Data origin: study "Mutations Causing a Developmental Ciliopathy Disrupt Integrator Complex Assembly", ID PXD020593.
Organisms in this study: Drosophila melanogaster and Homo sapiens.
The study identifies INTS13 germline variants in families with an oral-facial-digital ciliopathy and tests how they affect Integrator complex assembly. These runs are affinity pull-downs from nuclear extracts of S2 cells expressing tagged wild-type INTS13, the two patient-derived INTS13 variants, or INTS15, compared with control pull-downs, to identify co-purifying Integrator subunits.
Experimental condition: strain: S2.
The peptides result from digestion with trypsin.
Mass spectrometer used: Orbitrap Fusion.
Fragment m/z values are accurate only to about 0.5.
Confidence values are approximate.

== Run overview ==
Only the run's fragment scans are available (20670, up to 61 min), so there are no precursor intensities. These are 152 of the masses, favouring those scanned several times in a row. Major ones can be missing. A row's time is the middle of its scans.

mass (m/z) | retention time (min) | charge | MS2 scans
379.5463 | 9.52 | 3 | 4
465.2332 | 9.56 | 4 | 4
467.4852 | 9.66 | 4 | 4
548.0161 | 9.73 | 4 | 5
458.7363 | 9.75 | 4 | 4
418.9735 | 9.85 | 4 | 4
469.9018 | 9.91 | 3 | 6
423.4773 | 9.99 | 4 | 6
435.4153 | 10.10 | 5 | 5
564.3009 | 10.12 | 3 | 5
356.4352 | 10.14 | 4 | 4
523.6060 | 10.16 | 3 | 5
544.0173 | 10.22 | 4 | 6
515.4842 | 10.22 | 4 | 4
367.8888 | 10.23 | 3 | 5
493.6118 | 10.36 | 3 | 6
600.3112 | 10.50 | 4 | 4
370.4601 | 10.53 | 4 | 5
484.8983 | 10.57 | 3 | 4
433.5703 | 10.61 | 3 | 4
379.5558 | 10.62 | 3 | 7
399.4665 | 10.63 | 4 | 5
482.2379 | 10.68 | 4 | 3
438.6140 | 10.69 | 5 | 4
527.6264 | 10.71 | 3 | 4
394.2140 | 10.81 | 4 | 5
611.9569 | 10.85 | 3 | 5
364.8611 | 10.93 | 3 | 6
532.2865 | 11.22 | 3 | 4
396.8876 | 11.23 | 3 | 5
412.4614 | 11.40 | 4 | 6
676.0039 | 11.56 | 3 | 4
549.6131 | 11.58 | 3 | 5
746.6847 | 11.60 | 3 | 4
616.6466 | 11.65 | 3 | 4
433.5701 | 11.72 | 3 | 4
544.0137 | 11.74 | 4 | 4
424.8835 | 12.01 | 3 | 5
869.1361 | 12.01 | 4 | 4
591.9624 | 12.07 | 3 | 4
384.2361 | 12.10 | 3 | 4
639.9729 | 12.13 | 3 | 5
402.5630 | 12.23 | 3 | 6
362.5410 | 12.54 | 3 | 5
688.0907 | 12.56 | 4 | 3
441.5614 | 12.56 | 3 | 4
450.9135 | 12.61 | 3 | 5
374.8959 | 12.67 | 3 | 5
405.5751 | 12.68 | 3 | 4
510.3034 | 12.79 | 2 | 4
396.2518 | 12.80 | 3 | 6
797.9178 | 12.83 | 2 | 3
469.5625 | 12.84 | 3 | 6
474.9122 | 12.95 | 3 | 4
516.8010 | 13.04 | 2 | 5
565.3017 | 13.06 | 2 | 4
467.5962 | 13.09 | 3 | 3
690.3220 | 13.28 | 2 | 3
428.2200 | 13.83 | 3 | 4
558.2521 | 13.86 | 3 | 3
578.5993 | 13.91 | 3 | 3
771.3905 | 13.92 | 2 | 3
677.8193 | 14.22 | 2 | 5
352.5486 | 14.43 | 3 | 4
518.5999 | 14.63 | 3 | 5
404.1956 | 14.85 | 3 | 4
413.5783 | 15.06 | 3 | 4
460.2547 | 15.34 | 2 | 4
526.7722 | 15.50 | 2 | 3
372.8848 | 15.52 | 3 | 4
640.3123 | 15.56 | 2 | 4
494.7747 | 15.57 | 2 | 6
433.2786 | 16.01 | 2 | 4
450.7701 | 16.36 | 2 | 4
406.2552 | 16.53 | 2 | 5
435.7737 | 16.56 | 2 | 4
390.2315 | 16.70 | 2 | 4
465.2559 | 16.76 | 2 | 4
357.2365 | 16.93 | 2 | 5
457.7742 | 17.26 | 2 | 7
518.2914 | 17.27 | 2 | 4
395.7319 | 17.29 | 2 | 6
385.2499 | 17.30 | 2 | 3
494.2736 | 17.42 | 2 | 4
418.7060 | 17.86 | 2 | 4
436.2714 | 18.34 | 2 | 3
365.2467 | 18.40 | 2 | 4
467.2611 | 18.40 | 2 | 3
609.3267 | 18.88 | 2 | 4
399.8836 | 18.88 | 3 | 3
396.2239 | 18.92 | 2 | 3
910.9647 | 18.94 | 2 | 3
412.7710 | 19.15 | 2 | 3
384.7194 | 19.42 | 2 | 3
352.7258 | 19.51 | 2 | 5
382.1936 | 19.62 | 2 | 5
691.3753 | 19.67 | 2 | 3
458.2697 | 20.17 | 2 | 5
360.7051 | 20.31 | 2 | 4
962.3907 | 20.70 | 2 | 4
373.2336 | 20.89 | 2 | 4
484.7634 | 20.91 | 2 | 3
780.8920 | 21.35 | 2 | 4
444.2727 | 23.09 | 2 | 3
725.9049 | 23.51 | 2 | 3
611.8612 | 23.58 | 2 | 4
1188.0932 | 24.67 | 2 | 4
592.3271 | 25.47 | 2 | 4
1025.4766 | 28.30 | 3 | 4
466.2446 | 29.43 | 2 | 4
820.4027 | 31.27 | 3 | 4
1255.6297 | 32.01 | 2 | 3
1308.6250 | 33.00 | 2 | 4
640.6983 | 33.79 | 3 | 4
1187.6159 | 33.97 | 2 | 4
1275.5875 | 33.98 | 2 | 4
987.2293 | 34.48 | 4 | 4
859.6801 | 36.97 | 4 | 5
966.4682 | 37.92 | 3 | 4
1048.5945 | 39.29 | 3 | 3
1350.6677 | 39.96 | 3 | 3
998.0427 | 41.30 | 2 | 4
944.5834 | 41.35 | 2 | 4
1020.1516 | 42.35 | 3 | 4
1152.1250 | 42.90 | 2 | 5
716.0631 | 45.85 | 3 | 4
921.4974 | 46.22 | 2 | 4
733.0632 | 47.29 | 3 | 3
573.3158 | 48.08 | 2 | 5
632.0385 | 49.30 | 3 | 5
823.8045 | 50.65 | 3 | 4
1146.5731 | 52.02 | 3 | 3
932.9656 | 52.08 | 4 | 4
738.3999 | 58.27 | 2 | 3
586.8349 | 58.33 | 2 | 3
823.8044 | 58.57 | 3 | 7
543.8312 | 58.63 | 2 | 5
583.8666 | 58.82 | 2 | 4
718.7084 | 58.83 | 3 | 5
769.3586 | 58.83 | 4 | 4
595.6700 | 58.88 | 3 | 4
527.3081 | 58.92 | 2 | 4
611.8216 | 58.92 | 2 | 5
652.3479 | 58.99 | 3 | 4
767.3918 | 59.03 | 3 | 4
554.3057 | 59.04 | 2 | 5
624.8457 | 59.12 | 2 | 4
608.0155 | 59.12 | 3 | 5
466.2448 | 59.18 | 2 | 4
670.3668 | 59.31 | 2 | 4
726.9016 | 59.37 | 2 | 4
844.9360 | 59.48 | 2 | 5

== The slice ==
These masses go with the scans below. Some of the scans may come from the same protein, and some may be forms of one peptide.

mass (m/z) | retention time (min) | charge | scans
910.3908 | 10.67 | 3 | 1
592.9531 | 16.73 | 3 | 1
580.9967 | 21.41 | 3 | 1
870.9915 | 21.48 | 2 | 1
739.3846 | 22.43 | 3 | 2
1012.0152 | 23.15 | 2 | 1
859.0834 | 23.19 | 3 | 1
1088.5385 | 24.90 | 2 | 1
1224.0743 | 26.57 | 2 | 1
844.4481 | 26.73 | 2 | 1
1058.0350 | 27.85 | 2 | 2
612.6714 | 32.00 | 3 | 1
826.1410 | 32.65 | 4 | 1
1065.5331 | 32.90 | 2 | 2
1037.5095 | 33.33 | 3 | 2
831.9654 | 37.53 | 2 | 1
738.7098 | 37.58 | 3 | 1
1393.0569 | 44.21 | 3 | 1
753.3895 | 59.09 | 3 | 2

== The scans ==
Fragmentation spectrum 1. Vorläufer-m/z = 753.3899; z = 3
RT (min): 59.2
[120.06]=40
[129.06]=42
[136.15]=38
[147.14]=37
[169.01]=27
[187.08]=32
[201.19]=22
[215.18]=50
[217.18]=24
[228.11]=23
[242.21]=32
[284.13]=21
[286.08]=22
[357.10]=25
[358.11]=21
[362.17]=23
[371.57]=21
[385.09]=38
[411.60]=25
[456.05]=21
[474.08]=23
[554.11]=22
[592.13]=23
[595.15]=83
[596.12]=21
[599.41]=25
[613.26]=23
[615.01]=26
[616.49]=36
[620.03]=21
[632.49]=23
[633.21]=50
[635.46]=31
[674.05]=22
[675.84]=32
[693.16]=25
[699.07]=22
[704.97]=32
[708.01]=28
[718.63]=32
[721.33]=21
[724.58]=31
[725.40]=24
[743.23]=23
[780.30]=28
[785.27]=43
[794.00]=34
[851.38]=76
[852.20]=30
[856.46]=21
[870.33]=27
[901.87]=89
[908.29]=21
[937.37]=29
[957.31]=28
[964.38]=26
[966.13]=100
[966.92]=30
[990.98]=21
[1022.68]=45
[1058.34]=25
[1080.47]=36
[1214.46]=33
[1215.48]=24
Identified fragments:
147.14 y1
362.17 y3
217.18 y4++
633.21 y6
780.30 y7
851.38 y8
964.38 y9
1214.46 y11
708.01 y13++
743.23 y14++
794.00 y15++
901.87 y17++
937.37 y18++
966.13 y19++
1022.68 y20++
1080.47 y21++
215.18 b2
385.09 b4
456.05 b5
129.06 y1-H2O
187.08 a2
357.10 a4
120.06 immonium F
136.15 immonium Y
852.20 y8 isotope
1215.48 y11 isotope
Call: VDIGATDTASISYLAFEAASKK (prob. 0.99)
Protein: Exosome complex component RRP40 (Rrp40, Q8IPX7)

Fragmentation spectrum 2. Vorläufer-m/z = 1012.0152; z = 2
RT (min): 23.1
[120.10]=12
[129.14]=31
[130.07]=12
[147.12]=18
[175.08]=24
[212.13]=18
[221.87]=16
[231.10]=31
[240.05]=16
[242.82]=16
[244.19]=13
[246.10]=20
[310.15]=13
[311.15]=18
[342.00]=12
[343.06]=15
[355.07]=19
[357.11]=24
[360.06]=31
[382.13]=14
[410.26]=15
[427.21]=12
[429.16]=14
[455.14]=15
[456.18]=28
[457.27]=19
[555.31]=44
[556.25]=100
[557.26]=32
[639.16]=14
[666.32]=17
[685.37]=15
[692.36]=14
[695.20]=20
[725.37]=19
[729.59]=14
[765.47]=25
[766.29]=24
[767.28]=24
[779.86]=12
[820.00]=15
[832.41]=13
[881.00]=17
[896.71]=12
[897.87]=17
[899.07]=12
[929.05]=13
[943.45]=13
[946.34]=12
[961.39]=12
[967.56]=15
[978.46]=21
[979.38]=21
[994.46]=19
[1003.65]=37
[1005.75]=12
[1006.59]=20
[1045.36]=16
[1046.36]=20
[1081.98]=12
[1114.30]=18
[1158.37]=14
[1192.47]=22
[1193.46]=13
Identified fragments:
147.12 y1
246.10 y2
692.36 y6
978.46 y10
1192.47 y12
725.37 y14++
832.41 y16++
231.10 b2
360.06 b3
946.34 b8
1045.36 b9
129.14 y1-H2O
357.11 y3-H2O
342.00 b3-H2O
455.14 b4-H2O
556.25 b5-H2O
961.39 y10-NH3 or y18++
120.10 immonium F
557.26 b5-H2O isotope
1193.46 y12 isotope
Call: TEELTEKDVGTGAGLFEVK (prob. 0.99)
Protein: T-complex protein 1 subunit gamma (CCT3, P48605)

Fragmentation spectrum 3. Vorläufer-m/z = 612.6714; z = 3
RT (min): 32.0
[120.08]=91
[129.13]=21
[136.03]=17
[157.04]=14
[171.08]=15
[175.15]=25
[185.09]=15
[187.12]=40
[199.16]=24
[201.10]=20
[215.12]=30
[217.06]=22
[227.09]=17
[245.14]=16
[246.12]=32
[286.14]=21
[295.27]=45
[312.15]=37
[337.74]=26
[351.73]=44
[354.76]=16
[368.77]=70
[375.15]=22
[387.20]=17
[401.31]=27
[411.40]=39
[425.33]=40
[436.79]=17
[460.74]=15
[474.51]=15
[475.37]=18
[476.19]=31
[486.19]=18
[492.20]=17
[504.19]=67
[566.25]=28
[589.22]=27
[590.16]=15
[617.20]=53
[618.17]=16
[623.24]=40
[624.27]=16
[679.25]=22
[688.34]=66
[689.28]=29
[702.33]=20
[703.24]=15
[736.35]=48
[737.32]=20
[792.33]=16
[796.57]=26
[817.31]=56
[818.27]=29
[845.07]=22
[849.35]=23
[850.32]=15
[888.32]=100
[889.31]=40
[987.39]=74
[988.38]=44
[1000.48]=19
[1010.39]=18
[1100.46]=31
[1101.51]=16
Identified fragments:
175.15 y1
246.12 y2
375.15 y3
504.19 y4
617.20 y5
688.34 y6
817.31 y7
888.32 y8
987.39 y9
1100.46 y10
796.57 y15++
845.07 y16++
245.14 b2
387.20 b4
486.19 b5
623.24 b6
312.15 b6++
736.35 b7
368.77 b7++
849.35 b8
425.33 b8++
157.04 y1-H2O
227.09 b2-H2O
217.06 a2
120.08 immonium F
618.17 y5 isotope
624.27 b6 isotope
689.28 y6 isotope
737.32 b7 isotope
818.27 y7 isotope
850.32 b8 isotope
889.31 y8 isotope
988.38 y9 isotope
1101.51 y10 isotope
Call: FPAAVHLIVAEALEEAR (prob. 0.99)
Protein: Shattered (shtd, Q9VXV3)

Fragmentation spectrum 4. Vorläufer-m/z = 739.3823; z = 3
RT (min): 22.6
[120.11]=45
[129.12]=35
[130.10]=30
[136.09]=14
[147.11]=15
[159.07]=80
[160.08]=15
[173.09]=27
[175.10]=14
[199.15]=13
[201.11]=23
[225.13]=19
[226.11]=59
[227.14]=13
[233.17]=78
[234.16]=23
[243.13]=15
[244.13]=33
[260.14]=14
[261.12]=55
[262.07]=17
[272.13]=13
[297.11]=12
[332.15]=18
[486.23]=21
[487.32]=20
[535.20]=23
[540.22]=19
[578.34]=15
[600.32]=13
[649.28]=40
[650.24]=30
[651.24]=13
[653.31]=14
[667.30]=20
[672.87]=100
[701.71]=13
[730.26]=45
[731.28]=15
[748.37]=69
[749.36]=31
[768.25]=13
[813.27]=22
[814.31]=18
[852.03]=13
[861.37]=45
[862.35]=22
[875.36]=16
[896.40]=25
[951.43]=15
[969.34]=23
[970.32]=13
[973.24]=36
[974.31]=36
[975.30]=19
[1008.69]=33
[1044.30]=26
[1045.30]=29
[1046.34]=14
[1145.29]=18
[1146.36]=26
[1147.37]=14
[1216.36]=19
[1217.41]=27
Identified fragments:
147.11 y1
244.13 y2
486.23 y4
649.28 y5
748.37 y6
861.37 y7
896.40 y15++
1008.69 y17++
672.87 y17+++
201.11 b2
129.12 y1-H2O
226.11 y2-H2O
173.09 a2
136.09 immonium Y
159.07 immonium W
749.36 y6 isotope
862.35 y7 isotope
Call: ISPQAQDIDSNWIVYNKPK (prob. 0.90)
Protein: Shattered (shtd, Q9VXV3)

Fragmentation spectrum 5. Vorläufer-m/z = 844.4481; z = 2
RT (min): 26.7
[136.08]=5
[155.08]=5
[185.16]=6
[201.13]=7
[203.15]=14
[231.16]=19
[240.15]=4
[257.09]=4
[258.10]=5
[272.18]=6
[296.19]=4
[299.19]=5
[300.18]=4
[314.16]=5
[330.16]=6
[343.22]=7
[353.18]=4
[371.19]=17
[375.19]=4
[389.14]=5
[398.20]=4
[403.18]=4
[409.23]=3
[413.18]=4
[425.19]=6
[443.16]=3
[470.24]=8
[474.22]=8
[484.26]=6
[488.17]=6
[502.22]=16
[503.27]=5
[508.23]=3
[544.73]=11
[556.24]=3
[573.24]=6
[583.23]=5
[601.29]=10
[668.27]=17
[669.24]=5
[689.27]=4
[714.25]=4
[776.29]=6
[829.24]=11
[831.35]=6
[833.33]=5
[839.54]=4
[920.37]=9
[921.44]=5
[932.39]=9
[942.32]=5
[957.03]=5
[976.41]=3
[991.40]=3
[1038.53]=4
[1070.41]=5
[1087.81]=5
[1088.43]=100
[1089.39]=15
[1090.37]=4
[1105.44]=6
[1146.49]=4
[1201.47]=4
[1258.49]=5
Identified fragments:
776.29 y7
976.41 y9
1105.44 y10
185.16 b2
413.18 b4
484.26 b5
583.23 b6
1088.43 y10-NH3
1258.49 y12-NH3
544.73 y10-H2O++ or y10-NH3++
1089.39 y10-NH3 isotope
Call: IALDAVETVTLSENGR (prob. 0.90)
Protein: T-complex protein 1 subunit gamma (CCT3, P48605)

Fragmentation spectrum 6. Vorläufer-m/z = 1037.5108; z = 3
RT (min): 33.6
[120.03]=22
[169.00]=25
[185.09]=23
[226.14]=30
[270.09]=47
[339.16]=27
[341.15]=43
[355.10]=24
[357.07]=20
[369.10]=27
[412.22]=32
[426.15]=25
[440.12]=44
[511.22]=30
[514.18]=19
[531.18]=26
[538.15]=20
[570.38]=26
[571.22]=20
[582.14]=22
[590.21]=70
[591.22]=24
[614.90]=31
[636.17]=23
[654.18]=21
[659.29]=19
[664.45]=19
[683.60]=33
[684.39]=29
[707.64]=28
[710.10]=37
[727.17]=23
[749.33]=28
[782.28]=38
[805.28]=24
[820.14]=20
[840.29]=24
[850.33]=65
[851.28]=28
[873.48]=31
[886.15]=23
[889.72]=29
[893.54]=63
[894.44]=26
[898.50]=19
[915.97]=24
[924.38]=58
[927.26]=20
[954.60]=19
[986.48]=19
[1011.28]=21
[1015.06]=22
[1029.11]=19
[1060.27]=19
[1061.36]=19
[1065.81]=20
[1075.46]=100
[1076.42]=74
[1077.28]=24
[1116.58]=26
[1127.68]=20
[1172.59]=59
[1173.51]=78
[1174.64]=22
Identified fragments:
654.18 y5
850.33 y7
1075.46 y9
924.38 y24+++
169.00 b2
226.14 b3
341.15 b4
440.12 b5
511.22 b6
582.14 b7
1116.58 b11
749.33 b14++
954.60 b18++
636.17 y5-H2O
840.29 b9-H2O or b16-H2O++
120.03 immonium F
851.28 y7 isotope
1076.42 y9 isotope
Call: APGDVAAFEEELHMLSPIQPQPVSYTQR (prob. 0.99)
Protein: Shattered (shtd, Q9VXV3)

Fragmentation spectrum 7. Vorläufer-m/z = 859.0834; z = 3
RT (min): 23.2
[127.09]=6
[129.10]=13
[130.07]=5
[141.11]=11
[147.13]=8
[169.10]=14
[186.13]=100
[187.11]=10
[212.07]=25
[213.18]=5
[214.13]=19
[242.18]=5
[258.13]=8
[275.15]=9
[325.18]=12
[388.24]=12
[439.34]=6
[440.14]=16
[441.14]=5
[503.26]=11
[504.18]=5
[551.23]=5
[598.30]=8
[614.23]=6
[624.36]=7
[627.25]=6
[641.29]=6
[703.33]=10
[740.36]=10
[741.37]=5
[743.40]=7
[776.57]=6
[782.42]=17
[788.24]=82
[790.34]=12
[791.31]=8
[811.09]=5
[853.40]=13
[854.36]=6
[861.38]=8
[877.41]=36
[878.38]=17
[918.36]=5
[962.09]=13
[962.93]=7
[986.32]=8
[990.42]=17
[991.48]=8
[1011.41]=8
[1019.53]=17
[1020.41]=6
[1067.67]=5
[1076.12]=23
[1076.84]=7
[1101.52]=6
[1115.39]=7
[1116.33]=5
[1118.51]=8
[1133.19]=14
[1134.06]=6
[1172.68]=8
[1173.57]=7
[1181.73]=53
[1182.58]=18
Identified fragments:
147.13 y1
275.15 y2
388.24 y3
503.26 y4
703.33 y6
790.34 y7
877.41 y8
439.34 y8++
990.42 y9
1118.51 y10
624.36 y11++
811.09 y14++
861.38 y15++
918.36 y16++
962.09 y17++
1019.53 y18++
1076.12 y19++
1133.19 y20++
1181.73 y21++
788.24 y21+++
214.13 b2
740.36 b7
129.10 y1-H2O
258.13 y2-NH3
598.30 y5-H2O
1101.52 y10-NH3
1172.68 y21-H2O++
186.13 a2
853.40 prec-H2O+++
504.18 y4 isotope
741.37 b7 isotope
791.31 y7 isotope
878.38 y8 isotope
991.48 y9 isotope
Call: NVPNLDSNTDEEEQLSSSIDLKK (prob. 0.99)
Protein: Importin subunit alpha (Kap-alpha3, Q9V455)

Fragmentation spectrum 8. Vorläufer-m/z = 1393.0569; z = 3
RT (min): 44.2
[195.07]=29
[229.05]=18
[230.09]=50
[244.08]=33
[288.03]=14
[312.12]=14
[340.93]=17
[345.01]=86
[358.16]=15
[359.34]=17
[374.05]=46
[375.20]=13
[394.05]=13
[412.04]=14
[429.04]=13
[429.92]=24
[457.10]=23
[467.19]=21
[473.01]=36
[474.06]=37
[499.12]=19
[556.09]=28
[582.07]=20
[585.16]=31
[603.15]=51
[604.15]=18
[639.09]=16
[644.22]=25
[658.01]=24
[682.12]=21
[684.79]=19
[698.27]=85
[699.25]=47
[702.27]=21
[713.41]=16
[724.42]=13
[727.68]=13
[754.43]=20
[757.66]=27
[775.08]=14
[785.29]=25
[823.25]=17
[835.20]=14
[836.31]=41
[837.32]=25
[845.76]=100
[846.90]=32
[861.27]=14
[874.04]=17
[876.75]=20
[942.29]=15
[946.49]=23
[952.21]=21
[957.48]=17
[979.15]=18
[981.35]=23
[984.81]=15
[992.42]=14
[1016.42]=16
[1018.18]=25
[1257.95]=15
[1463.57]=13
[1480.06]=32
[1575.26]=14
Identified fragments:
288.03 y2
698.27 y6
1016.42 y18++
230.09 b2
345.01 b3
474.06 b4
603.15 b5
702.27 b6
457.10 b4-NH3
585.16 b5-H2O
604.15 b5 isotope
699.25 y6 isotope
Call: TQDEEVGDGTTSVIVLAGEMLAAAEPFLQQQIHPTVIIR (prob. 0.90)
Protein: T-complex protein 1 subunit gamma (CCT3, P48605)

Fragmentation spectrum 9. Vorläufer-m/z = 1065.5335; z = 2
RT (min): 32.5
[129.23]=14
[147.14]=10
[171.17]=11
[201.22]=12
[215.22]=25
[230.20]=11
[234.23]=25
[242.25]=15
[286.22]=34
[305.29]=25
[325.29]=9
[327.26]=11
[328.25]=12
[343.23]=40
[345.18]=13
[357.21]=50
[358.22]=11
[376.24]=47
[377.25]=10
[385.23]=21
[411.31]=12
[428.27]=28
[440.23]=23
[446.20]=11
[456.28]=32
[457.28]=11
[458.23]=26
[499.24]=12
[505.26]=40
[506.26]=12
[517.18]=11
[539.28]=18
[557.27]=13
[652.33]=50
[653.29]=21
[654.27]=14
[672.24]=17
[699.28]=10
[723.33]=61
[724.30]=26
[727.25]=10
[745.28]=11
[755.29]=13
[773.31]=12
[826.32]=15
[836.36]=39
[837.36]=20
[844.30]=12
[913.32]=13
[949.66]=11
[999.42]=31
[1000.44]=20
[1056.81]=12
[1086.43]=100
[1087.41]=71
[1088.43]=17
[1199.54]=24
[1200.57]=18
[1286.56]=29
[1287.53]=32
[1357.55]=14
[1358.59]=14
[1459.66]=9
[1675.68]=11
Compared with scan 1, the neutral mass is about 128.10 Da lighter. Recurring here: that scan's b2, b4, b5 and y1. Shifted by that mass: scan 1's y3 to 234.23 (y2 here), y6 to 505.26 (y5 here), y7 to 652.33 (y6 here), y8 to 723.33 (y7 here), y9 to 836.36 (y8 here).
Identified fragments:
147.14 y1
234.23 y2
305.29 y3
376.24 y4
505.26 y5
652.33 y6
723.33 y7
836.36 y8
999.42 y9
1086.43 y10
1199.54 y11
1286.56 y12
1357.55 y13
215.22 b2
328.25 b3
385.23 b4
456.28 b5
557.27 b6
672.24 b7
773.31 b8
844.30 b9
129.23 y1-H2O
949.66 y19-H2O++
539.28 b6-H2O
755.29 b8-H2O
826.32 b9-H2O
913.32 b10-H2O
357.21 a4
428.27 a5
745.28 a8
1056.81 prec-H2O++
377.25 y4 isotope
457.28 b5 isotope
506.26 y5 isotope
653.29 y6 isotope
724.30 y7 isotope
837.36 y8 isotope
1000.44 y9 isotope
1087.41 y10 isotope
1200.57 y11 isotope
1358.59 y13 isotope
Call: VDIGATDTASISYLAFEAASK (prob. 0.99)
Protein: Exosome complex component RRP40 (Rrp40, Q8IPX7)

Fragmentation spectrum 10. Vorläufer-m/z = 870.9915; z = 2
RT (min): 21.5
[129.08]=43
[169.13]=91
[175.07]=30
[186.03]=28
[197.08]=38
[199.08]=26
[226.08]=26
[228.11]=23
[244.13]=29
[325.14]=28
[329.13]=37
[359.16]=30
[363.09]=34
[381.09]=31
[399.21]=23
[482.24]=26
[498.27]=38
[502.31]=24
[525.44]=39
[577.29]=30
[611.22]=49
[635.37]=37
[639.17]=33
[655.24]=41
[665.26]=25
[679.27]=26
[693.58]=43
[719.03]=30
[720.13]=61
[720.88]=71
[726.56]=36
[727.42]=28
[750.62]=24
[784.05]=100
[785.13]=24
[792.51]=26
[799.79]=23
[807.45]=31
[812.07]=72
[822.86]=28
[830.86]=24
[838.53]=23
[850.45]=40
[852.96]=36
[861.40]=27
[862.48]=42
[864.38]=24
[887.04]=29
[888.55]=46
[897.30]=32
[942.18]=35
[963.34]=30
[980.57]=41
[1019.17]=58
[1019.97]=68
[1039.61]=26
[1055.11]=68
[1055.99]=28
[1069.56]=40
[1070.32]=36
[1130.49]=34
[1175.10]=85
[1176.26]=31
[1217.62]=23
Identified fragments:
175.07 y1
635.37 y5
807.45 y7
1130.49 y10
399.21 b3
611.22 b5
228.11 y2-H2O
226.08 b2-NH3
Call: KNRPDLIPGDLIYAR (prob. 0.90)
Protein: Exosome complex component RRP40 (Rrp40, Q8IPX7)

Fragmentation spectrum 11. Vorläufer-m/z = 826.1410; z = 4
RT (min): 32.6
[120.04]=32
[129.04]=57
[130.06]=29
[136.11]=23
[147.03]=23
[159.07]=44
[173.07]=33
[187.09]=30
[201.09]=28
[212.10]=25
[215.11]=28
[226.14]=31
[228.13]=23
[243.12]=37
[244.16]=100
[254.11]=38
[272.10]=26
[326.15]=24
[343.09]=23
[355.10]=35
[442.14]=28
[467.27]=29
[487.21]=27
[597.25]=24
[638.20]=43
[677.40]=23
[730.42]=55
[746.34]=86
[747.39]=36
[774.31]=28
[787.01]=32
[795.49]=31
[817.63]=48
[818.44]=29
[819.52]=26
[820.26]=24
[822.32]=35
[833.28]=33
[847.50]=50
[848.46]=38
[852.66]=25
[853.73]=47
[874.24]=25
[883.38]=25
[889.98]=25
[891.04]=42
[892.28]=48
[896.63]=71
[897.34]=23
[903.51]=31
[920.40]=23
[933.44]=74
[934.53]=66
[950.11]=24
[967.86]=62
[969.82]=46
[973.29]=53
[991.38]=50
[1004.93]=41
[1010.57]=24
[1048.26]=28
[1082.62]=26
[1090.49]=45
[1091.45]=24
Identified fragments:
147.03 y1
244.16 y2
874.24 y7
847.50 y14++
969.82 y16++
795.49 y19+++
896.63 y22+++
967.86 y24+++
272.10 b3
201.09 b4++
833.28 b15++
129.04 y1-H2O
226.14 y2-H2O
597.25 b6-H2O
746.34 y6 or b7
120.04 immonium F
136.11 immonium Y
Call: ASLETIMGDKWMNMGFEEDELKPYIEPK (prob. 0.99)
Protein: MAP/microtubule affinity-regulating kinase 3 (par-1, A1ZBL9)

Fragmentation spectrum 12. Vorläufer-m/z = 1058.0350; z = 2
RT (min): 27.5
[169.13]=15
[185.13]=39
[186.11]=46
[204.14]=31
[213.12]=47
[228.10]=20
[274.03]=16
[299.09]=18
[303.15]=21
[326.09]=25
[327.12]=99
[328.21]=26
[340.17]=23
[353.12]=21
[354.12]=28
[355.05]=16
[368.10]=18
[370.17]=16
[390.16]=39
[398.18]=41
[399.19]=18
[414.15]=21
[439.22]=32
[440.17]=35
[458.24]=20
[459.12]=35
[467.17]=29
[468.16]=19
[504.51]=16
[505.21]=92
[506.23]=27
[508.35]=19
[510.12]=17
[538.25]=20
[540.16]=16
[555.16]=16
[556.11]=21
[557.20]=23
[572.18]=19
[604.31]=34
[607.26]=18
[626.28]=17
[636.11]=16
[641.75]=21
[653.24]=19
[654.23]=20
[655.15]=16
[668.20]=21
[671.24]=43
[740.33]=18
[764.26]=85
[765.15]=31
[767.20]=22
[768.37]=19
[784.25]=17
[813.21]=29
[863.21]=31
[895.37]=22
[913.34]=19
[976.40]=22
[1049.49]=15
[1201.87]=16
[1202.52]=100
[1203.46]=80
Identified fragments:
204.14 y2
303.15 y3
390.16 y4
505.21 y5
604.31 y6
764.26 y7
863.21 y8
976.40 y9
1202.52 y11
213.12 b2
327.12 b3
398.18 b4
556.11 b6
671.24 b7
784.25 b8
913.34 b9
186.11 y2-H2O
467.17 b5-H2O
538.25 b6-H2O
653.24 b7-H2O
654.23 b7-NH3
895.37 b9-H2O
185.13 a2
299.09 a3
370.17 a4
506.23 y5 isotope
765.15 y7 isotope
1203.46 y11 isotope
Call: VLNASADIEPELVC[Carbamidomethyl]VN[Deamidated]SVGK (prob. 0.99)
Protein: Exosome complex component RRP40 (Rrp40, Q8IPX7)

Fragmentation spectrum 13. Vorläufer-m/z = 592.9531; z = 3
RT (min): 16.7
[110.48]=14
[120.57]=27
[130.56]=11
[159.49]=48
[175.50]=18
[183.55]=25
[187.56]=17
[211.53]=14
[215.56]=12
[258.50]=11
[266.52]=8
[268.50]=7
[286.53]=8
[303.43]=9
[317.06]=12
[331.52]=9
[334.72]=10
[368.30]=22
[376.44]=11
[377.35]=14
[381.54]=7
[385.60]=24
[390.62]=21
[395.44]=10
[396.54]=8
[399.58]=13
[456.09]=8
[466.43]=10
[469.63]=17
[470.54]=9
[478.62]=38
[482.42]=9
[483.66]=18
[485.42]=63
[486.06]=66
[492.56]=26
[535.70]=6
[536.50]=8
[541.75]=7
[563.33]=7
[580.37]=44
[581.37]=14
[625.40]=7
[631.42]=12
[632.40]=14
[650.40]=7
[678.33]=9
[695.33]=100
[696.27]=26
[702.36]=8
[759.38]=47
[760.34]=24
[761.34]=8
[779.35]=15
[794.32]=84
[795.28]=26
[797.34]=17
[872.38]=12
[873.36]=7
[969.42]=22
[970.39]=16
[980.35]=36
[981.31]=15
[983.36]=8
Identified fragments:
303.43 y2
466.43 y3
580.37 y4
695.33 y5
794.32 y6
980.35 y7
650.40 b6
797.34 b7
399.58 b7++
983.36 b8
541.75 b9++
563.33 y4-NH3
678.33 y5-NH3
632.40 b6-H2O
492.56 b8++ or b12+++
581.37 y4 isotope
696.27 y5 isotope
795.28 y6 isotope
981.31 y7 isotope
Call: HKEPGTFWVDNYQR (prob. 0.99)
Protein: Exosome complex component RRP40 (Rrp40, Q8IPX7)

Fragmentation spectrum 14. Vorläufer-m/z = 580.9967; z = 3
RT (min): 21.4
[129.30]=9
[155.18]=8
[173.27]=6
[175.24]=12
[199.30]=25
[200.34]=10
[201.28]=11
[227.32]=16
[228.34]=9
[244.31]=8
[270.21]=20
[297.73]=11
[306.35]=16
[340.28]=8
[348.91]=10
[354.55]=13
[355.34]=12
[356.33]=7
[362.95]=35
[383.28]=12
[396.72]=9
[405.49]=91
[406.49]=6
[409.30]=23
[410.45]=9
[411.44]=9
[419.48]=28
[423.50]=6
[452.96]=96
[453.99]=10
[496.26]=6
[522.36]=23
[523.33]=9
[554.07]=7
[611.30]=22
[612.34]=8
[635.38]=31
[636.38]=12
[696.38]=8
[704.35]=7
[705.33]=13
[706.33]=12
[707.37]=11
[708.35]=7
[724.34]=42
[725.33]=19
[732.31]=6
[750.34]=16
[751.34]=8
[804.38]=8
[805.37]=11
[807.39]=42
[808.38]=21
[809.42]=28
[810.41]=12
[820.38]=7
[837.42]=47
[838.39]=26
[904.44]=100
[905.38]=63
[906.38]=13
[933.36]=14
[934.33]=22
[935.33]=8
Same neutral mass as scan 10, at another charge and at about the same time. The peaks in common include that scan's b5, y5 and y7.
Identified fragments:
409.30 y3
522.36 y4
635.38 y5
750.34 y6
807.39 y7
904.44 y8
452.96 y8++
611.30 b5
724.34 b6
362.95 b6++
837.42 b7
419.48 b7++
554.07 b10++
732.31 y6-H2O
820.38 b7-NH3
696.38 a6
523.33 y4 isotope
612.34 b5 isotope
636.38 y5 isotope
725.33 b6 isotope
751.34 y6 isotope
808.38 y7 isotope
838.39 b7 isotope
905.38 y8 isotope
Call: KNRPDLIPGDLIYAR (prob. 0.99)
Protein: Exosome complex component RRP40 (Rrp40, Q8IPX7)

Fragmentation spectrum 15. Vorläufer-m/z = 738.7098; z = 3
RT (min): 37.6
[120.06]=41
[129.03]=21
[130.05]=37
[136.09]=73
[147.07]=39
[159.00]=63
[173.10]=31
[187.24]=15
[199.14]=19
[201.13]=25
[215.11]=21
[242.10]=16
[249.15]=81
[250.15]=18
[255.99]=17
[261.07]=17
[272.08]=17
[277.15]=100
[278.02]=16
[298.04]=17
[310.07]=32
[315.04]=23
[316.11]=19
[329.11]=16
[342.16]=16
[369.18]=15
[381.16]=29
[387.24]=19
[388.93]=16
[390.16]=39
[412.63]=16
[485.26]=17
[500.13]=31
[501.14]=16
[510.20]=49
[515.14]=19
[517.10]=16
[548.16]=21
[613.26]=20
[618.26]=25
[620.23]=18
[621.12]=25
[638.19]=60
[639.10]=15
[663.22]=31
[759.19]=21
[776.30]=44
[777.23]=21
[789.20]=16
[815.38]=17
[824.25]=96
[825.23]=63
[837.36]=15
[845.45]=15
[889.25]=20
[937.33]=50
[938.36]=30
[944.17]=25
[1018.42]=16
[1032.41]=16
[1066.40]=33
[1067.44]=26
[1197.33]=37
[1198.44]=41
Identified fragments:
147.07 y1
310.07 y2
381.16 y3
510.20 y4
638.19 y5
824.25 y6
412.63 y6++
937.33 y7
1066.40 y8
1197.33 y9
663.22 y10++
277.15 b2
390.16 b3
618.26 b5
776.30 b7
889.25 b8
129.03 y1-H2O
620.23 y5-H2O
485.26 b4-H2O
500.13 b9-H2O++
249.15 a2
136.09 immonium Y
159.00 immonium W
639.10 y5 isotope
777.23 b7 isotope
825.23 y6 isotope
938.36 y7 isotope
1067.44 y8 isotope
Call: LYLLDSAIQMELWQEAYK (prob. 0.99)
Protein: Eukaryotic translation initiation factor 3 subunit A (eIF3a, Q9VN25)

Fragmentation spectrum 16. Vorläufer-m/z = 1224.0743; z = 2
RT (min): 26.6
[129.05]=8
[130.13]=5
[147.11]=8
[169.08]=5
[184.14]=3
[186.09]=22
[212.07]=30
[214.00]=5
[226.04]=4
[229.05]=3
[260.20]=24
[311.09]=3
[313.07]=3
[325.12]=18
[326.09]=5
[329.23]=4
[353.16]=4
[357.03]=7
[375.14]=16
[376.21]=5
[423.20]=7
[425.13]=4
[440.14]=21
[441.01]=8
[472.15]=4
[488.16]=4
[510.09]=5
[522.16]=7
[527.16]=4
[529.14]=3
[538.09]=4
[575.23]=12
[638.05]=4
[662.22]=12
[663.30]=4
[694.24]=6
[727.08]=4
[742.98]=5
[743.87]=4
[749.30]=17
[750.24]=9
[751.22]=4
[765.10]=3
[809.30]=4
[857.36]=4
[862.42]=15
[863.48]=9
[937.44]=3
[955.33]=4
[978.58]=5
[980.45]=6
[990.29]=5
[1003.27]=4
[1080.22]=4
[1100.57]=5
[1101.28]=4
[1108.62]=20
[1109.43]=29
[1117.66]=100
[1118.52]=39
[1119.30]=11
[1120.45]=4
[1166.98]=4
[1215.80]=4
Relative to scan 7, this peptide measures about 128.09 Da lighter. Shared peaks include scan 7's b2 and y1. Shifted by that mass: that scan's y3 to 260.20 (y2 here), y4 to 375.14 (y3 here), y6 to 575.23 (y5 here), y7 to 662.22 (y6 here), y8 to 749.30 (y7 here).
Identified fragments:
147.11 y1
260.20 y2
375.14 y3
488.16 y4
575.23 y5
662.22 y6
749.30 y7
862.42 y8
1117.66 y20++
1166.98 y21++
214.00 b2
311.09 b3
425.13 b4
538.09 b5
955.33 b9
129.05 y1-H2O
1108.62 y20-H2O++
937.44 b9-H2O
186.09 a2
376.21 y3 isotope
663.30 y6 isotope
750.24 y7 isotope
863.48 y8 isotope
Call: NVPNLDSNTDEEEQLSSSIDLK (prob. 0.99)
Protein: Importin subunit alpha (Kap-alpha3, Q9V455)

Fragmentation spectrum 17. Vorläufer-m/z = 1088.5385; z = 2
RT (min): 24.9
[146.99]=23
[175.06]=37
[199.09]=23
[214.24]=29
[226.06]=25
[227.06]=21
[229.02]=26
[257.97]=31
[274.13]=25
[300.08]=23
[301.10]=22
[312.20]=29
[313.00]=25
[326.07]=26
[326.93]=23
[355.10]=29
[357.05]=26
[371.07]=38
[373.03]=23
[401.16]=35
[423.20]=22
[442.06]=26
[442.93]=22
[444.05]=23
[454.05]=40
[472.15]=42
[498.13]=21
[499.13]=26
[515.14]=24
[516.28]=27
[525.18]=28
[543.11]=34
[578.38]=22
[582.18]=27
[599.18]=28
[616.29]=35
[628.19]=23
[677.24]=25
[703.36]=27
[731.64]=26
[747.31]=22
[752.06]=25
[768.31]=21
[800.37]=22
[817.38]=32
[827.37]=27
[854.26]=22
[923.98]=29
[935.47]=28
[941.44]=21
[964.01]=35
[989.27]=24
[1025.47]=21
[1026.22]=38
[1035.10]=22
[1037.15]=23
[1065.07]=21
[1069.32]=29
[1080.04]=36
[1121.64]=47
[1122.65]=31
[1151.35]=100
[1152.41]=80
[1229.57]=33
Identified fragments:
175.06 y1
274.13 y2
1151.35 y11
817.38 y17++
923.98 y20++
199.09 b2
401.16 b4
472.15 b5
543.11 b6
768.31 b9
1025.47 b12
312.20 b3-H2O
454.05 b5-H2O
525.18 b6-H2O
582.18 b7-H2O
373.03 a4
444.05 a5
515.14 a6
827.37 a10
1152.41 y11 isotope
Call: TPMAAAGPASGIPSGSSSFVEVR (prob. 0.90)
Protein: Shattered (shtd, Q9VXV3)

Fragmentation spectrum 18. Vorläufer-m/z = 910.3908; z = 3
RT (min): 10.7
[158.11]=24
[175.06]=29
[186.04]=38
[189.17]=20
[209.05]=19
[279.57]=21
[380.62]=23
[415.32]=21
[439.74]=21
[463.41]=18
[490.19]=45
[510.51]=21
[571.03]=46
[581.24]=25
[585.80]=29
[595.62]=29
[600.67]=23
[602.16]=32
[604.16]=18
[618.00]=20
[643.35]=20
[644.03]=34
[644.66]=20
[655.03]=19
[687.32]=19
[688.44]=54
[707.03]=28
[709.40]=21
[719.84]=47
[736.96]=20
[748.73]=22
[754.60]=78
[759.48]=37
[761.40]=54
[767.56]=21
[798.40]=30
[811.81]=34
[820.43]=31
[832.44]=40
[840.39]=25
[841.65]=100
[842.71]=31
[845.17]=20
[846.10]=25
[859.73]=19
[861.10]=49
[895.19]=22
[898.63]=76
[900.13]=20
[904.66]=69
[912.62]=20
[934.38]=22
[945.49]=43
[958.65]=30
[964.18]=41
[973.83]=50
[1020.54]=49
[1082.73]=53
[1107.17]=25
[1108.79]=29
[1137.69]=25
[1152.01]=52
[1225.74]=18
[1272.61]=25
Identified fragments:
175.06 y1
490.19 y4
604.16 y5
1020.54 y9
798.40 y15++
973.83 y18++
1272.61 y23++
186.04 b2
754.60 b14++
811.81 b15++
912.62 b17++
709.40 b20+++
687.32 y6-H2O
158.11 a2 or y1-NH3
510.51 b9++ or y9++
904.66 prec-H2O+++
Call: NASNQMHVHDTASNDSNSNTNSIDR (prob. 0.99)
Protein: E3 ubiquitin-protein ligase RING1 (Sce, Q9VB08)

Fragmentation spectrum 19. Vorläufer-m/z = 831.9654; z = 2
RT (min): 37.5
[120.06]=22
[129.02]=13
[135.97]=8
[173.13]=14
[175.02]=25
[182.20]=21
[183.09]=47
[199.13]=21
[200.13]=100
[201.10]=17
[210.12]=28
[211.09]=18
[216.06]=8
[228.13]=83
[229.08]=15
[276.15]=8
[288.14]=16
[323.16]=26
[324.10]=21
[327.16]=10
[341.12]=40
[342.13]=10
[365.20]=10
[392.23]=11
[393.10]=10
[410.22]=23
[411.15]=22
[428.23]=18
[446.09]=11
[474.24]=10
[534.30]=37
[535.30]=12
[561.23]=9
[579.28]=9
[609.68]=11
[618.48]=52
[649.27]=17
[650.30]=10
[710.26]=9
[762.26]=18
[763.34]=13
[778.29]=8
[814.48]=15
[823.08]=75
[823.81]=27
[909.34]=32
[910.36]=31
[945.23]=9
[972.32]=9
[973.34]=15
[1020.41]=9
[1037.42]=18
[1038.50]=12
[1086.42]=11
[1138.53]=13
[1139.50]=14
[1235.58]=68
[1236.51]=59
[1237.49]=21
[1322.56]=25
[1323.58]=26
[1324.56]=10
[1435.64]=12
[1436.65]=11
Identified fragments:
175.02 y1
288.14 y2
534.30 y4
649.27 y5
762.26 y6
909.34 y7
1037.42 y8
1138.53 y9
1235.58 y10
618.48 y10++
1322.56 y11
1435.64 y12
228.13 b2
341.12 b3
428.23 b4
1020.41 y8-NH3
210.12 b2-H2O
323.16 b3-H2O
410.22 b4-H2O
200.13 a2
823.08 prec-H2O++
120.06 immonium F
535.30 y4 isotope
1038.50 y8 isotope
1236.51 y10 isotope
1436.65 y12 isotope
Call: QVLSPTQFLDFVIR (prob. 0.99)
Protein: Shattered (shtd, Q9VXV3)

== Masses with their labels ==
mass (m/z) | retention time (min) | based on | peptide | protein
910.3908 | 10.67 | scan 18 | NASNQMHVHDTASNDSNSNTNSIDR | Sce
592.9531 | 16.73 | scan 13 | HKEPGTFWVDNYQR | Rrp40
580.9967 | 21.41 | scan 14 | KNRPDLIPGDLIYAR | Rrp40
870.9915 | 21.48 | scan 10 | KNRPDLIPGDLIYAR | Rrp40
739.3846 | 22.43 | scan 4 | ISPQAQDIDSNWIVYNKPK | shtd
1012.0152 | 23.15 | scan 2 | TEELTEKDVGTGAGLFEVK | CCT3
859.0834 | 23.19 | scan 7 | NVPNLDSNTDEEEQLSSSIDLKK | Kap-alpha3
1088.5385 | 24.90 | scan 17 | TPMAAAGPASGIPSGSSSFVEVR | shtd
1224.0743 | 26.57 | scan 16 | NVPNLDSNTDEEEQLSSSIDLK | Kap-alpha3
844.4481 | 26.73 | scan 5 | IALDAVETVTLSENGR | CCT3
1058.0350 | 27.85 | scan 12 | VLNASADIEPELVC[Carbamidomethyl]VN[Deamidated]SVGK | Rrp40
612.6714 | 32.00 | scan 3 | FPAAVHLIVAEALEEAR | shtd
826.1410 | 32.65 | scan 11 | ASLETIMGDKWMNMGFEEDELKPYIEPK | par-1
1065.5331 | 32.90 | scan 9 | VDIGATDTASISYLAFEAASK | Rrp40
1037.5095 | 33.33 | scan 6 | APGDVAAFEEELHMLSPIQPQPVSYTQR | shtd
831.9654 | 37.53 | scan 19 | QVLSPTQFLDFVIR | shtd
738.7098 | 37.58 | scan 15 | LYLLDSAIQMELWQEAYK | eIF3a
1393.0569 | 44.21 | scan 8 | TQDEEVGDGTTSVIVLAGEMLAAAEPFLQQQIHPTVIIR | CCT3
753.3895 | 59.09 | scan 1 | VDIGATDTASISYLAFEAASKK | Rrp40

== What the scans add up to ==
- Scans 1, 9, 10, 12, 13 and 14: 5 peptides of Exosome complex component RRP40 (Rrp40, Q8IPX7). These scans cover residues 49-62 and 86-141 of its 232 residues.
- Scans 2, 5 and 8: 3 peptides of T-complex protein 1 subunit gamma (CCT3, P48605). These scans cover residues 87-125, 177-192 and 337-355 of its 544 residues.
- Scans 3, 4, 6, 17 and 19: 5 peptides of Shattered (shtd, Q9VXV3). These scans cover residues 571-593, 602-629, 678-691, 1003-1019 and 1218-1236 of its 2030 residues.
- Scans 7 and 16: 2 peptides of Importin subunit alpha (Kap-alpha3, Q9V455). These scans cover residues 47-69 of its 514 residues.